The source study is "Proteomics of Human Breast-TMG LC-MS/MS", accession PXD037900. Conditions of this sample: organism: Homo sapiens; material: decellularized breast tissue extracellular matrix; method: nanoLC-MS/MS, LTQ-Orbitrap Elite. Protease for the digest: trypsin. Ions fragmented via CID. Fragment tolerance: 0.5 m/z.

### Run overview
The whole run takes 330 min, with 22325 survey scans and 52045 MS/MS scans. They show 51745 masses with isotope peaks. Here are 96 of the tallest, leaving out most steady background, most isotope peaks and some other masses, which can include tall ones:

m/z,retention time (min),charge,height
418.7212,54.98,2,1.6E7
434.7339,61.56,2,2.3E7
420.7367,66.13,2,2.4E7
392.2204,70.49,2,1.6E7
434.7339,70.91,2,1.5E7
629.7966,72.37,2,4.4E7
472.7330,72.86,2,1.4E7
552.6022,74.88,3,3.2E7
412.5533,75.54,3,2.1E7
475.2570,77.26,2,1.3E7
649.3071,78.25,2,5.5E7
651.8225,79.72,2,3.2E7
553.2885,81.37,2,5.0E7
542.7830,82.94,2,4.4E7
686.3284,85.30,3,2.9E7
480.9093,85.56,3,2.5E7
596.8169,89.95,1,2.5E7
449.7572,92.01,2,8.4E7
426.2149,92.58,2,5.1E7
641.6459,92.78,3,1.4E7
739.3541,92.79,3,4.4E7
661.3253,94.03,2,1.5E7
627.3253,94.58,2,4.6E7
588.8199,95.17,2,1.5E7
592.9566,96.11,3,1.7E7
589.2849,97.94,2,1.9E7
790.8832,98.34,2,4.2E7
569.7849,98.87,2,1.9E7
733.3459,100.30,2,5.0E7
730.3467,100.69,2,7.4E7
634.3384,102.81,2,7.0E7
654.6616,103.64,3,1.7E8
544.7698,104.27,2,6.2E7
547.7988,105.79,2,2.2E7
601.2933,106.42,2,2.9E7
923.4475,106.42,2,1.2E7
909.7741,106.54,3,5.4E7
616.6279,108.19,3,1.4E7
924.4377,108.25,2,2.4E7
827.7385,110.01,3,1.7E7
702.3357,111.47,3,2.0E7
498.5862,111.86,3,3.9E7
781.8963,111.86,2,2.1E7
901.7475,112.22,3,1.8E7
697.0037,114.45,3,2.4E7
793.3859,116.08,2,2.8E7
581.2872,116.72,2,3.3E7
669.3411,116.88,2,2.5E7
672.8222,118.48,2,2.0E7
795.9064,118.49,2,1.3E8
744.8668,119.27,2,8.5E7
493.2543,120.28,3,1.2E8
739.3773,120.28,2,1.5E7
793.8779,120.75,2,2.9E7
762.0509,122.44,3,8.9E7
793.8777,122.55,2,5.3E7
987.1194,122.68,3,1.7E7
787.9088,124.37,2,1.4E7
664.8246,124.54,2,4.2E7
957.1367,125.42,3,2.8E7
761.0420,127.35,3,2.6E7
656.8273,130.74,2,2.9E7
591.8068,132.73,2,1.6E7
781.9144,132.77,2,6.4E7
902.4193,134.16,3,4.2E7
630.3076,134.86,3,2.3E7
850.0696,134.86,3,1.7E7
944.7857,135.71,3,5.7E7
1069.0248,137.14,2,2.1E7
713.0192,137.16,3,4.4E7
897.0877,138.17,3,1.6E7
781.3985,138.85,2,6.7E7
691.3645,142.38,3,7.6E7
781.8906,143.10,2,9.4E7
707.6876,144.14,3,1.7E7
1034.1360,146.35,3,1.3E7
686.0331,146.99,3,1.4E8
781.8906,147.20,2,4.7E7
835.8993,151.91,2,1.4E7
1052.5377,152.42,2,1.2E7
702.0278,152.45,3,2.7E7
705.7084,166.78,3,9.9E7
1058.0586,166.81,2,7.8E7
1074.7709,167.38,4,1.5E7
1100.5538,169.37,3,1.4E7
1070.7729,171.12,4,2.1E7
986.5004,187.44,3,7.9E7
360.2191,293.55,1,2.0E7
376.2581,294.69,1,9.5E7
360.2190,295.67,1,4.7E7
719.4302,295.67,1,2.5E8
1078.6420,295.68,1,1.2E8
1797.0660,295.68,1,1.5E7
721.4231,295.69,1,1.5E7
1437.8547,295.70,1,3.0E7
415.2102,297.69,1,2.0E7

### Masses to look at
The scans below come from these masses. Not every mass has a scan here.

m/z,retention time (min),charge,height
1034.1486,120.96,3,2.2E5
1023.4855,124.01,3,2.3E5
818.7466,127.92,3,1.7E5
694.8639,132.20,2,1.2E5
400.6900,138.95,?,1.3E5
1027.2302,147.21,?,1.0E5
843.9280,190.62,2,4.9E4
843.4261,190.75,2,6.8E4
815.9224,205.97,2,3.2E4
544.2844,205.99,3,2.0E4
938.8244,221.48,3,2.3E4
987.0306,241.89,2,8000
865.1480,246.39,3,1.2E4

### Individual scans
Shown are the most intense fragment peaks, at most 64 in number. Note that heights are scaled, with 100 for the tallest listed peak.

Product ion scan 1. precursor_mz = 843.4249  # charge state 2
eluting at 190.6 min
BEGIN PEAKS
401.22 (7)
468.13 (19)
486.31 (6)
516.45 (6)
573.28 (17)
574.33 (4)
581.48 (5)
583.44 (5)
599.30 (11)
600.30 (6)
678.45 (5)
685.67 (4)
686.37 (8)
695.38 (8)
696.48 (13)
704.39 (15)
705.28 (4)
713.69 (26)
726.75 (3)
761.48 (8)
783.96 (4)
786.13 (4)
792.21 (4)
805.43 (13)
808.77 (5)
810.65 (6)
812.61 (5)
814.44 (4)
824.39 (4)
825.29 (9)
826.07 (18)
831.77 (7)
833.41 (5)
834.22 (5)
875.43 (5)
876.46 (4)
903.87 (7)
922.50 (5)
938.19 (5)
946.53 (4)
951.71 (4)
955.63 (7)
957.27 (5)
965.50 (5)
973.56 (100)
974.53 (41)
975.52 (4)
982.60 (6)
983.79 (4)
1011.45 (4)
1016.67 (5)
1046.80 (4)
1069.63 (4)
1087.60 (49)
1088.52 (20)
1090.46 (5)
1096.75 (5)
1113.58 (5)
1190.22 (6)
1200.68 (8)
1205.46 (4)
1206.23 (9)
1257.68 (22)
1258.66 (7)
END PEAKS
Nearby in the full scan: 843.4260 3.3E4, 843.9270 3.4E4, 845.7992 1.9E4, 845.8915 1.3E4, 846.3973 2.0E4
Annotated peaks: 516.45 [y4], 573.28 [y5 +G], 704.39 [y6 +M], 805.43 [y7 +T], 973.56 [y9 +PA], 1087.60 [y10 +N], 1200.68 [y11 +L], 1257.68 [y12 +G], 486.31 [b5], 599.30 [b6 +L], 982.60 [b10], 1113.58 [b11 +M], 1069.63 [y10-H2O], 468.13 [b5-H2O], 695.38 [b7-H2O], 696.48 [b7-NH3], 965.50 [b10-NH3], 686.37 [y6-H2O or y13++], 574.33 [y5 13C], 705.28 [y6 13C], 974.53 [y9 13C], 983.79 [b10 13C], 1088.52 [y10 13C], 1258.66 [y12 13C]
Best candidate: EADLGLNPATMGDIIR
Chance of being right: 0.99

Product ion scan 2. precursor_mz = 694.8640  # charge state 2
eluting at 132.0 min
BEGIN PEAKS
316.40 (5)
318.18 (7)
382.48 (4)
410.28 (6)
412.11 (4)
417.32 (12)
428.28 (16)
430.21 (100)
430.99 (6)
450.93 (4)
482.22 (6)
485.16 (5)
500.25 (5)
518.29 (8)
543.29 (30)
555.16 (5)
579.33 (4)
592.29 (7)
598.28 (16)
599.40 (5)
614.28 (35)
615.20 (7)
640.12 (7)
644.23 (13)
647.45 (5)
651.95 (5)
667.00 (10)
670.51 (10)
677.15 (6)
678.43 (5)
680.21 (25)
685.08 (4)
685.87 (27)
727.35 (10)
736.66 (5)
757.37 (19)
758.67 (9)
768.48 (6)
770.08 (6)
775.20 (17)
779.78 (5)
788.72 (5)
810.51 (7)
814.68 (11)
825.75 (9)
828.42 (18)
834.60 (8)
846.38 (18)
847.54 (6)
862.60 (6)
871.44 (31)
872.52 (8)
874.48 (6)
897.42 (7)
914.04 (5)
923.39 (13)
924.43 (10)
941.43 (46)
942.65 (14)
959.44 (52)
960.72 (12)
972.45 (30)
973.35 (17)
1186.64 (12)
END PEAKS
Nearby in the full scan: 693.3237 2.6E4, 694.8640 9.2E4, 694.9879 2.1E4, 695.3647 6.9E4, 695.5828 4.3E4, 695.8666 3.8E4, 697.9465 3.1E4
Annotated peaks: 430.21 [y4], 543.29 [y5 +L], 614.28 [y6 +A], 727.35 [y7 +I], 871.44 [y9 +GS], 972.45 [y10 +T], 1186.64 [y12 +DV], 318.18 [b3 +TTD], 417.32 [b4 +V], 518.29 [b5 +T], 775.20 [b8 +GSI], 846.38 [b9 +A], 959.44 [b10 +L], 412.11 [y4-H2O], 500.25 [b5-H2O], 644.23 [b7-H2O], 757.37 [b8-H2O], 828.42 [b9-H2O], 941.43 [b10-H2O], 685.87 [p-H2O++], 615.20 [y6 13C], 847.54 [b9 13C], 872.52 [y9 13C], 973.35 [y10 13C]
Best candidate: TTDVTGSIALPEGK
Chance of being right: 0.99

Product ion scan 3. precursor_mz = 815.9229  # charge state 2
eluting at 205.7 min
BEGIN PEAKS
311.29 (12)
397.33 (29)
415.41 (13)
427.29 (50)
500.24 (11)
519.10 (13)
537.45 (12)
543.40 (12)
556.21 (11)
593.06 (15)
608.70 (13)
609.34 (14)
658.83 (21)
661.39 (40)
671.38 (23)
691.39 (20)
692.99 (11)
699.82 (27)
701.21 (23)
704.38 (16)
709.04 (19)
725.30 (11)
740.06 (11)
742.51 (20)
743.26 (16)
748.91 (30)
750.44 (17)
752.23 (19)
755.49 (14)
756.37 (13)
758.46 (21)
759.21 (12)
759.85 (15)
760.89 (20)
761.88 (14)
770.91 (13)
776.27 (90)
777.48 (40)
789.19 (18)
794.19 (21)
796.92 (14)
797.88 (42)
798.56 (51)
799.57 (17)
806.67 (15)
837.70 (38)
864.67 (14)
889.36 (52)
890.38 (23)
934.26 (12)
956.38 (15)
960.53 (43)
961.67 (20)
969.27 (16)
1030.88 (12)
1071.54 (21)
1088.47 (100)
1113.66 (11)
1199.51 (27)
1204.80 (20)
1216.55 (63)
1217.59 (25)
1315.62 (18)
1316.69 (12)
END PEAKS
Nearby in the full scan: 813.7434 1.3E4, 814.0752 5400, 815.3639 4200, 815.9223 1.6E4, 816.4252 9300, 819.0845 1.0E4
Annotated peaks: 427.29 [y4], 661.39 [y6 +YA], 776.27 [y7 +D], 889.36 [y8 +I], 960.53 [y9 +A], 1088.47 [y10 +Q], 1216.55 [y11 +Q], 1315.62 [y12 +V], 709.04 [y13++ +T], 415.41 [b4], 543.40 [b5 +Q], 671.38 [b6 +Q], 742.51 [b7 +A], 1204.80 [b11], 1071.54 [y10-NH3], 397.33 [b4-H2O], 725.30 [b7-NH3], 890.38 [y8 13C], 961.67 [y9 13C], 1217.59 [y11 13C], 1316.69 [y12 13C]
Best candidate: ITTVQQAIDYATAHV
Chance of being right: 0.99

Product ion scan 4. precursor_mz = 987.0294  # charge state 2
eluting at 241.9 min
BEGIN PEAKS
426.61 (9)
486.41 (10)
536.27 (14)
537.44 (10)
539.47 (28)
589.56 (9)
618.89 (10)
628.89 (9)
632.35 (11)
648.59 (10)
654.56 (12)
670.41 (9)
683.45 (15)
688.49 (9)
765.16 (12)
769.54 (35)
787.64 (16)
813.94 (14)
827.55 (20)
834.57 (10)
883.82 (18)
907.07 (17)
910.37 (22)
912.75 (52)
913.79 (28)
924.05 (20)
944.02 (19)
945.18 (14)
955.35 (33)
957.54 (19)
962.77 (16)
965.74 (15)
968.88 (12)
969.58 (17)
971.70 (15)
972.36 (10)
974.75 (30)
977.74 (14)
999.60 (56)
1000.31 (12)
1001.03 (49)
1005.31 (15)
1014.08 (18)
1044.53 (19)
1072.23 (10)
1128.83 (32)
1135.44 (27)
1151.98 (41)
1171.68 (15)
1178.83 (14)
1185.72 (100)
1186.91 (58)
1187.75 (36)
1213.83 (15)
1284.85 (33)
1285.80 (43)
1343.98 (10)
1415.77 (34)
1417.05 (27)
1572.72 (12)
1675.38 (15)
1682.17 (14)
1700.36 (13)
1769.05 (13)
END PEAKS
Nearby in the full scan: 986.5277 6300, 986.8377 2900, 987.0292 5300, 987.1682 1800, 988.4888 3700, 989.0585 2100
Annotated peaks: 912.75 [y10], 999.60 [y11 +S], 1185.72 [y12 +W], 1284.85 [y13 +V], 1415.77 [y14 +M], 765.16 [y15++ +L], 688.49 [b7], 1769.05 [b18], 539.47 [b6-H2O], 670.41 [b7-H2O], 769.54 [b8-H2O], 977.74 [p-H2O++], 913.79 [y10 13C], 1186.91 [y12 13C]
Best candidate: SEGLGLMVWSPLAGGLLSGK with an M+1 precursor
Chance of being right: 0.90

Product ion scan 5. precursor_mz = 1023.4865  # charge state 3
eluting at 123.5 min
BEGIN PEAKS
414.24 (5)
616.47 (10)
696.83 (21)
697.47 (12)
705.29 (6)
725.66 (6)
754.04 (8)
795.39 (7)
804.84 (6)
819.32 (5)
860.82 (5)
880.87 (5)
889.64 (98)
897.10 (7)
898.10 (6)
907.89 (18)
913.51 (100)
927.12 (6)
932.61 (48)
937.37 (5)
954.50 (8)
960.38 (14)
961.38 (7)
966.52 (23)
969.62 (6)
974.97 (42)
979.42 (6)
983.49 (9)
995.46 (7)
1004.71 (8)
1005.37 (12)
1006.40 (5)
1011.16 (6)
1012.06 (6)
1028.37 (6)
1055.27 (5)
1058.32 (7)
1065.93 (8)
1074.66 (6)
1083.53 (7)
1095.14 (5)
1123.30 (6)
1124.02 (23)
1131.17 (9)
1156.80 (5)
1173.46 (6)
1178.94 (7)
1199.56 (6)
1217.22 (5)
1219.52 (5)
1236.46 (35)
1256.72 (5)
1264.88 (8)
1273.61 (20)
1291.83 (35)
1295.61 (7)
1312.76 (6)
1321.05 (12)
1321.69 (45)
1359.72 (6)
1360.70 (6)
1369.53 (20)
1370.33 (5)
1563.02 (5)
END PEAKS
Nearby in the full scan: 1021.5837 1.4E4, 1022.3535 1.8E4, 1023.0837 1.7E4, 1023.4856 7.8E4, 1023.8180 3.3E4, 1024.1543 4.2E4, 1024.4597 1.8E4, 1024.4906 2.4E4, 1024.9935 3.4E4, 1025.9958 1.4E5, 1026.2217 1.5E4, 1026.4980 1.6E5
Annotated peaks: 414.24 [y4], 697.47 [y7 +PGE], 1295.61 [y13], 696.83 [y14++ +P], 754.04 [y16++ +GG], 889.64 [y19++ +P(+15.99)GT], 974.97 [y21++ +GL], 1095.14 [y23++ +LQ], 1124.02 [y24++ +G], 1236.46 [y26++ +PQ], 1264.88 [y27++ +G], 1321.05 [y28++ +P(+15.99)], 1369.53 [y29++ +P], 913.51 [y29+++], 932.61 [y30+++ +G], 966.52 [y31+++ +T], 1291.83 [b14], 979.42 [y10-NH3], 960.38 [y31-H2O+++], 1273.61 [b14-H2O], 907.89 [y29-H2O+++ or y29-NH3+++]
Best candidate: GDTGPP(+15.99)GPQGLQGLP(+15.99)GTGGPP(+15.99)GENGKPGEP(+15.99)GPK
Chance of being right: 0.40
Also possible: GDTGPP(+15.99)GPQGLQGLP(+15.99)GTGGPPGENGKP(+15.99)GEP(+15.99)GPK - 0.20; GDTGPP(+15.99)GPQGLQGLP(+15.99)GTGGPP(+15.99)GENGKP(+15.99)GEPGPK - 0.05

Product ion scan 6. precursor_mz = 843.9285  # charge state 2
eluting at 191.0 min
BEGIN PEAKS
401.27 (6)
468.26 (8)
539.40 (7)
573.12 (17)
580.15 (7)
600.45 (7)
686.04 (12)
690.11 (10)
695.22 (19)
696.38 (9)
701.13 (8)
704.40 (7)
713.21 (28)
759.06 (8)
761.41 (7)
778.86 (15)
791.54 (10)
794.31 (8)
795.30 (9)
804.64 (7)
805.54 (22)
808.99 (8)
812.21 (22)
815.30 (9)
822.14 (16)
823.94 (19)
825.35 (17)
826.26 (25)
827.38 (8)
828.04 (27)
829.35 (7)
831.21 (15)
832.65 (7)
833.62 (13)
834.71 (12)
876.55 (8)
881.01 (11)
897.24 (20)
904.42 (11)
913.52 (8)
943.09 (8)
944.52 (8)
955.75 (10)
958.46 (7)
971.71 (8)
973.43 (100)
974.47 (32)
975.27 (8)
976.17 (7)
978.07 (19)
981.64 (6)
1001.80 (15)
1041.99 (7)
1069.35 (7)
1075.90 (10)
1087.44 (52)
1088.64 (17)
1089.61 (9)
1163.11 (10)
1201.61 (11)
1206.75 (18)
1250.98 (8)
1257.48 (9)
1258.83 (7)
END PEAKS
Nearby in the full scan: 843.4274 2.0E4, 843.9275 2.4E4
Annotated peaks: 401.27 [y3 +IIR], 573.12 [y5 +GD], 704.40 [y6 +M], 805.54 [y7 +T], 876.55 [y8 +A], 973.43 [y9 +P], 1087.44 [y10 +N], 1257.48 [y12 +GL], 686.04 [y13++ +L], 778.86 [y15++ +AD], 713.21 [b7], 1069.35 [y10-H2O], 695.22 [b7-H2O], 696.38 [b7-H2O 13C], 974.47 [y9 13C], 1088.64 [y10 13C]
Best candidate: EADLGLNPATMGDIIR with an M+1 precursor
Chance of being right: 0.99

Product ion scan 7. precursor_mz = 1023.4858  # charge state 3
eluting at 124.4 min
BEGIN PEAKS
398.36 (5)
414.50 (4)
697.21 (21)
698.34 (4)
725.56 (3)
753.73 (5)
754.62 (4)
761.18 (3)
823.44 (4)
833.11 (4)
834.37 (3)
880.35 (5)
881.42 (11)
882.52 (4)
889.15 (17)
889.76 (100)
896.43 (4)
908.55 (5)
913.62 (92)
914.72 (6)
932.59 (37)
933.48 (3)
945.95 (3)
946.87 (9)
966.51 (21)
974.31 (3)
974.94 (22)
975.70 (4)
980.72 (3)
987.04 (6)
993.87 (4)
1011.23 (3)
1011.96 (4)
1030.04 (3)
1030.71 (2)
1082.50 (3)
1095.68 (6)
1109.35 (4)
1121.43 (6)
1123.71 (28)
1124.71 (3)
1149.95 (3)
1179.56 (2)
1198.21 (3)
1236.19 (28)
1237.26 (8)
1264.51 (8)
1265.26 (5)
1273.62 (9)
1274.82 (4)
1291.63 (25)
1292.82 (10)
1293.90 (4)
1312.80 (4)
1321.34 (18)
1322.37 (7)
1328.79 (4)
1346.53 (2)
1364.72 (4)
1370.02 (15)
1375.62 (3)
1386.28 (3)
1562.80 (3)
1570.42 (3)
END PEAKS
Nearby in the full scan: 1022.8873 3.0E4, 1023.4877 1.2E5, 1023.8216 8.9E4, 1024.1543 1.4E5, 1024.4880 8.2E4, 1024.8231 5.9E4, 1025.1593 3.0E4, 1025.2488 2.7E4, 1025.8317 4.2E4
Annotated peaks: 398.36 [y4], 697.21 [y7 +P(+15.99)GE], 753.73 [y16++], 833.11 [y18++ +GT], 889.76 [y19++ +P(+15.99)], 945.95 [y20++ +L], 974.94 [y21++ +G], 1123.71 [y24++ +GLQ], 1236.19 [y26++ +PQ], 1264.51 [y27++ +G], 1321.34 [y28++ +P(+15.99)], 881.42 [y28+++], 1370.02 [y29++ +P], 913.62 [y29+++], 932.59 [y30+++ +G], 823.44 [b9], 880.35 [b10 +G], 1121.43 [b12 +LQ], 1291.63 [b14 +GL], 1562.80 [b17 +P(+15.99)GT], 1273.62 [b14-H2O], 698.34 [y7 13C], 1274.82 [b14-H2O 13C], 1292.82 [b14 13C]
Best candidate: GDTGPP(+15.99)GPQGLQGLP(+15.99)GTGGPP(+15.99)GENGKP(+15.99)GEPGPK
Chance of being right: 0.45
Also possible: GDTGPP(+15.99)GPQGLQGLP(+15.99)GTGGPP(+15.99)GENGKPGEP(+15.99)GPK - 0.15

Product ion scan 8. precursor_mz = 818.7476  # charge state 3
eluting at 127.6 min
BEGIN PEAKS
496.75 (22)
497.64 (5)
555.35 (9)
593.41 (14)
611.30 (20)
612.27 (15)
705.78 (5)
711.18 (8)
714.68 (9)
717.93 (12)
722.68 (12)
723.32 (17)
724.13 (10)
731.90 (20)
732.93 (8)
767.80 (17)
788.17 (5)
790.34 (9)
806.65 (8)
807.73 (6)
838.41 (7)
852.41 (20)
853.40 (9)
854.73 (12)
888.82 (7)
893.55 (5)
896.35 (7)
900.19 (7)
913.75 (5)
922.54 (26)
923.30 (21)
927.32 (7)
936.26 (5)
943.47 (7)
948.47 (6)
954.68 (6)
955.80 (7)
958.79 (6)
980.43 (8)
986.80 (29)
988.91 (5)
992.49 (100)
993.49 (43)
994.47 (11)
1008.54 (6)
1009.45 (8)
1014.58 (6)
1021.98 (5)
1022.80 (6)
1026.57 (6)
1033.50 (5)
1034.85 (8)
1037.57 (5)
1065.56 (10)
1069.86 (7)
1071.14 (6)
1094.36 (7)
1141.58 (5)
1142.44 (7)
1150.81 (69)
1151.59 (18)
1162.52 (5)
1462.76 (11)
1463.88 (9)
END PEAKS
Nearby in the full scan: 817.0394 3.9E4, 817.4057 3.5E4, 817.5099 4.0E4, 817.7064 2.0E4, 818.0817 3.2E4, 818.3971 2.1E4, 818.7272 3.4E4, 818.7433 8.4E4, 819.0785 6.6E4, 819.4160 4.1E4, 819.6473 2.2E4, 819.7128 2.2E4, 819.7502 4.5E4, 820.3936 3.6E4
Annotated peaks: 555.35 [y5], 992.49 [y10], 496.75 [y10++], 1162.52 [y12 +GL], 986.80 [y21++], 1021.98 [y22++ +A], 1150.81 [y25++ +P(+15.99)GS], 767.80 [y25+++], 611.30 [b8], 893.55 [b11 +PGK], 1008.54 [b12 +D], 1462.76 [b17], 731.90 [b17++], 1141.58 [y25-H2O++], 1065.56 [b13 or y23++], 993.49 [y10 13C], 1463.88 [b17 13C]
Best candidate: GPP(+15.99)GSAGAPGKDGLNGLP(+15.99)GPIGPP(+15.99)GP(+15.99)R
Chance of being right: 0.25
Also possible: GPP(+15.99)GSAGAPGKDGLNGLP(+15.99)GPIGP(+15.99)P(+15.99)GPR - 0.25; GPP(+15.99)GSAGAPGKDGLNGLPGP(+15.99)IGP(+15.99)P(+15.99)GPR - 0.05; GPP(+15.99)GSAGAPGKDGLNGLPGP(+15.99)IGPP(+15.99)GP(+15.99)R - 0.05

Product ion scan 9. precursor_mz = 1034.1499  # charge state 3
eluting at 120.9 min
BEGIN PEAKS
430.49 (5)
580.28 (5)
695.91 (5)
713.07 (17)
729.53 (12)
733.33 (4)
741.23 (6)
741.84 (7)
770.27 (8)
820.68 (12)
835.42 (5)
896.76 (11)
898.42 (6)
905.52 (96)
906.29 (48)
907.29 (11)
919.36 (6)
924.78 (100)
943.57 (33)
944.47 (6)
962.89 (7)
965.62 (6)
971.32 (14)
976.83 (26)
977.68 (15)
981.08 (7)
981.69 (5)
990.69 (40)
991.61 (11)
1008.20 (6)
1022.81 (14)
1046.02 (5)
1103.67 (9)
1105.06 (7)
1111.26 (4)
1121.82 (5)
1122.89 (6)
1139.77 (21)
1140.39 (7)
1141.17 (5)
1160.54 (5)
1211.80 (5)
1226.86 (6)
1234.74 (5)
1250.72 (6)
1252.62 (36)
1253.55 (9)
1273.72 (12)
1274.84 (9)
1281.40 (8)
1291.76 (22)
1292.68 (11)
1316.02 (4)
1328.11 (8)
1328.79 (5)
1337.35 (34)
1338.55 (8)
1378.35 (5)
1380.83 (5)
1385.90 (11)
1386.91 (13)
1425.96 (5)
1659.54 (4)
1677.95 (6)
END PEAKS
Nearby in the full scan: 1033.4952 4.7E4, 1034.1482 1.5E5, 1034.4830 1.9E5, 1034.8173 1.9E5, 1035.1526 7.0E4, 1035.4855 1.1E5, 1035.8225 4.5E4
Annotated peaks: 729.53 [y7], 713.07 [y14++], 820.68 [y17++ +TGG], 905.52 [y19++ +P(+15.99)G], 990.69 [y21++ +GL], 1111.26 [y23++ +LQ], 1139.77 [y24++ +G], 1337.35 [y28++], 1385.90 [y29++ +P], 976.83 [y31+++ +TG], 1291.76 [b14], 580.28 [b7-H2O], 1103.67 [b12-H2O], 1160.54 [b13-H2O], 1273.72 [b14-H2O], 896.76 [y19-H2O++ or y19-NH3++], 943.57 [y30+++ or b21++], 1274.84 [b14-H2O 13C], 1292.68 [b14 13C]
Best candidate: GDTGPP(+15.99)GPQGLQGLP(+15.99)GTGGPP(+15.99)GENGKP(+15.99)GEP(+15.99)GP(+15.99)K
Chance of being right: 0.25
Also possible: GDTGPP(+15.99)GPQGLQGLP(+15.99)GTGGP(+15.99)P(+15.99)GENGKP(+15.99)GEP(+15.99)GPK - 0.05

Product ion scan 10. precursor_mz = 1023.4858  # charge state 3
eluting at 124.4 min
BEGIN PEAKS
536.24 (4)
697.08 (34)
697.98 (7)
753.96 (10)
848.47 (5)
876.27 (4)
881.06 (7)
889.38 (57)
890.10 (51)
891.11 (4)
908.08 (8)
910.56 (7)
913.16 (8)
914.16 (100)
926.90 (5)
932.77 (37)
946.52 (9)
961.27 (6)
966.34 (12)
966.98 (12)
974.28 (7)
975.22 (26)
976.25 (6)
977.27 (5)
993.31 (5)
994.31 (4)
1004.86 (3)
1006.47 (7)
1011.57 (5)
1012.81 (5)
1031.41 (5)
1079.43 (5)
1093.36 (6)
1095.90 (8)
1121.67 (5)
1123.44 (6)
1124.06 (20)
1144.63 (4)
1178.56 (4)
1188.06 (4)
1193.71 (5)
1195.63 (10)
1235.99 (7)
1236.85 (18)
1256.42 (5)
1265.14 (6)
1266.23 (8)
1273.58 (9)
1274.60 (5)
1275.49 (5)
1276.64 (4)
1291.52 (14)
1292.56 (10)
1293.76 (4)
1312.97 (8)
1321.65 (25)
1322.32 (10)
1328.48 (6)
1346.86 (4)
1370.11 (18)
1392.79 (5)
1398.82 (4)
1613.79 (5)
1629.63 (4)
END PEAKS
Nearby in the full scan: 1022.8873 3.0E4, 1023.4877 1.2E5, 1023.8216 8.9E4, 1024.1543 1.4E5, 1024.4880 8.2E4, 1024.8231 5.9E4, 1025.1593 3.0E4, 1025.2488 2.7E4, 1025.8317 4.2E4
Annotated peaks: 1392.79 [y14], 697.08 [y14++], 753.96 [y16++ +GG], 889.38 [y19++ +P(+15.99)GT], 1370.11 [y29++], 932.77 [y30+++ +G], 966.34 [y31+++ +T], 1121.67 [b12], 1291.52 [b14 +GL], 1273.58 [b14-H2O], 1292.56 [b14 13C]
Best candidate: GDTGPP(+15.99)GPQGLQGLP(+15.99)GTGGPPGENGKP(+15.99)GEP(+15.99)GPK
Chance of being right: 0.20
Also possible: GDTGPP(+15.99)GPQGLQGLP(+15.99)GTGGPP(+15.99)GENGKPGEP(+15.99)GPK - 0.05

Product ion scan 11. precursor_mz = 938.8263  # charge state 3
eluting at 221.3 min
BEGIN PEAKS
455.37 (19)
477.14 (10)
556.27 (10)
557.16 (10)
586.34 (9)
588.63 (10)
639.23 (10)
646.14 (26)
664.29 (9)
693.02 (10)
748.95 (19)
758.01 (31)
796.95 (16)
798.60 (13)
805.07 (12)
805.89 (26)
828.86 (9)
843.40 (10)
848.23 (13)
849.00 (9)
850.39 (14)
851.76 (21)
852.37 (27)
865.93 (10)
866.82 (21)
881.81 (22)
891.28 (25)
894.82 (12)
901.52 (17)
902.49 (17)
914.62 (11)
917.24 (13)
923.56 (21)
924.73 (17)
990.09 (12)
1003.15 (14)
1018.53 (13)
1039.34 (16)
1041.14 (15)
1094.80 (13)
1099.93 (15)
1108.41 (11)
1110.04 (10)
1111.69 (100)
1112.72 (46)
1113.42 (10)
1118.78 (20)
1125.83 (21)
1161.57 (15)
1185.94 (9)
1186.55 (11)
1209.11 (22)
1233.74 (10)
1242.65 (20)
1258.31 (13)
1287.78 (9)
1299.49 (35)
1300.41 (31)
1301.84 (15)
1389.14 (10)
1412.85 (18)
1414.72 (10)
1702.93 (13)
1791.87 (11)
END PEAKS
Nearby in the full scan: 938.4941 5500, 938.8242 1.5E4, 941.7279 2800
Annotated peaks: 901.52 [y8], 1111.69 [y10 +PI], 1242.65 [y11 +M], 1412.85 [y13 +LG], 1299.49 [y24++], 866.82 [y24+++], 664.29 [b6], 758.01 [b14++], 1702.93 [b16 +GM], 748.95 [b14-H2O++], 1041.14 [b20-H2O++], 1112.72 [y10 13C]
Best candidate: QSDFSVKPTGAPWLGMPIADVSLLQR with an M+1 precursor
Chance of being right: 0.90

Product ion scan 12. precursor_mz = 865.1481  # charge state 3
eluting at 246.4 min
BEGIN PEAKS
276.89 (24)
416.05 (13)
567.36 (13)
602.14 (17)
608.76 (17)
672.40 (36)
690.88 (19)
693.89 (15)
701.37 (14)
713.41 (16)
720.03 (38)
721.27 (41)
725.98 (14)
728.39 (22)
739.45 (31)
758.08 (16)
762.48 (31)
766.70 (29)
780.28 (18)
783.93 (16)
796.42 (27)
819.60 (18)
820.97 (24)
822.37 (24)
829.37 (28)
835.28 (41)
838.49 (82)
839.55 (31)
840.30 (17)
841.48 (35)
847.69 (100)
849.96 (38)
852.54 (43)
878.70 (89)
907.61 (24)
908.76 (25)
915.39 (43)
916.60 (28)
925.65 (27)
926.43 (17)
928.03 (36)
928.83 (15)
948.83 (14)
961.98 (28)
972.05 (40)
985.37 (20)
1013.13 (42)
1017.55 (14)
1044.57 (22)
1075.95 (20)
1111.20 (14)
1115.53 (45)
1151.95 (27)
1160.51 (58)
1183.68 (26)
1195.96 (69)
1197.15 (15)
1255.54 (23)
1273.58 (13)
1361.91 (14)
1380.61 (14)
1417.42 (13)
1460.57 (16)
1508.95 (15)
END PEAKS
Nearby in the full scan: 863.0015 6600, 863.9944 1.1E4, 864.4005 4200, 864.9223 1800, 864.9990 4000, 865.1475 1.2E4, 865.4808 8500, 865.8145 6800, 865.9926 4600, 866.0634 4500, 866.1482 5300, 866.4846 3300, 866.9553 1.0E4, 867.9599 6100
Annotated peaks: 672.40 [y7], 915.39 [y9 +GW], 1044.57 [y10 +E], 1115.53 [y11 +A], 835.28 [y17++], 878.70 [y18++ +S], 928.03 [y19++ +V], 1013.13 [y21++ +GL], 739.45 [b8], 838.49 [b9 +V], 925.65 [b10 +S], 690.88 [b15++], 961.98 [b20++], 1160.51 [b24++], 1195.96 [b25++ +A], 907.61 [b10-H2O], 839.55 [b9 13C]
Best candidate: VVVTGLGLVSPVGNSVAEGWANLVAGK
Chance of being right: 0.90

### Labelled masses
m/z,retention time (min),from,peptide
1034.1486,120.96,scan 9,GDTGPP(+15.99)GPQGLQGLP(+15.99)GTGGPP(+15.99)GENGKP(+15.99)GEP(+15.99)GP(+15.99)K (only a guess)
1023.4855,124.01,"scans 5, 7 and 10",GDTGPP(+15.99)GPQGLQGLP(+15.99)GTGGPP(+15.99)GENGKP(+15.99)GEPGPK (only a guess)
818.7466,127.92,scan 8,GPP(+15.99)GSAGAPGKDGLNGLP(+15.99)GPIGPP(+15.99)GP(+15.99)R (only a guess)
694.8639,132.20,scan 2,TTDVTGSIALPEGK
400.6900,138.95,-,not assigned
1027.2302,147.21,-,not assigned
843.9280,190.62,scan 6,EADLGLNPATMGDIIR with an M+1 precursor
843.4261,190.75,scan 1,EADLGLNPATMGDIIR
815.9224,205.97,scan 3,ITTVQQAIDYATAHV
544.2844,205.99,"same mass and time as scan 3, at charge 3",ITTVQQAIDYATAHV
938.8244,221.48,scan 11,QSDFSVKPTGAPWLGMPIADVSLLQR with an M+1 precursor
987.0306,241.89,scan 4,SEGLGLMVWSPLAGGLLSGK with an M+1 precursor
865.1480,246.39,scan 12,VVVTGLGLVSPVGNSVAEGWANLVAGK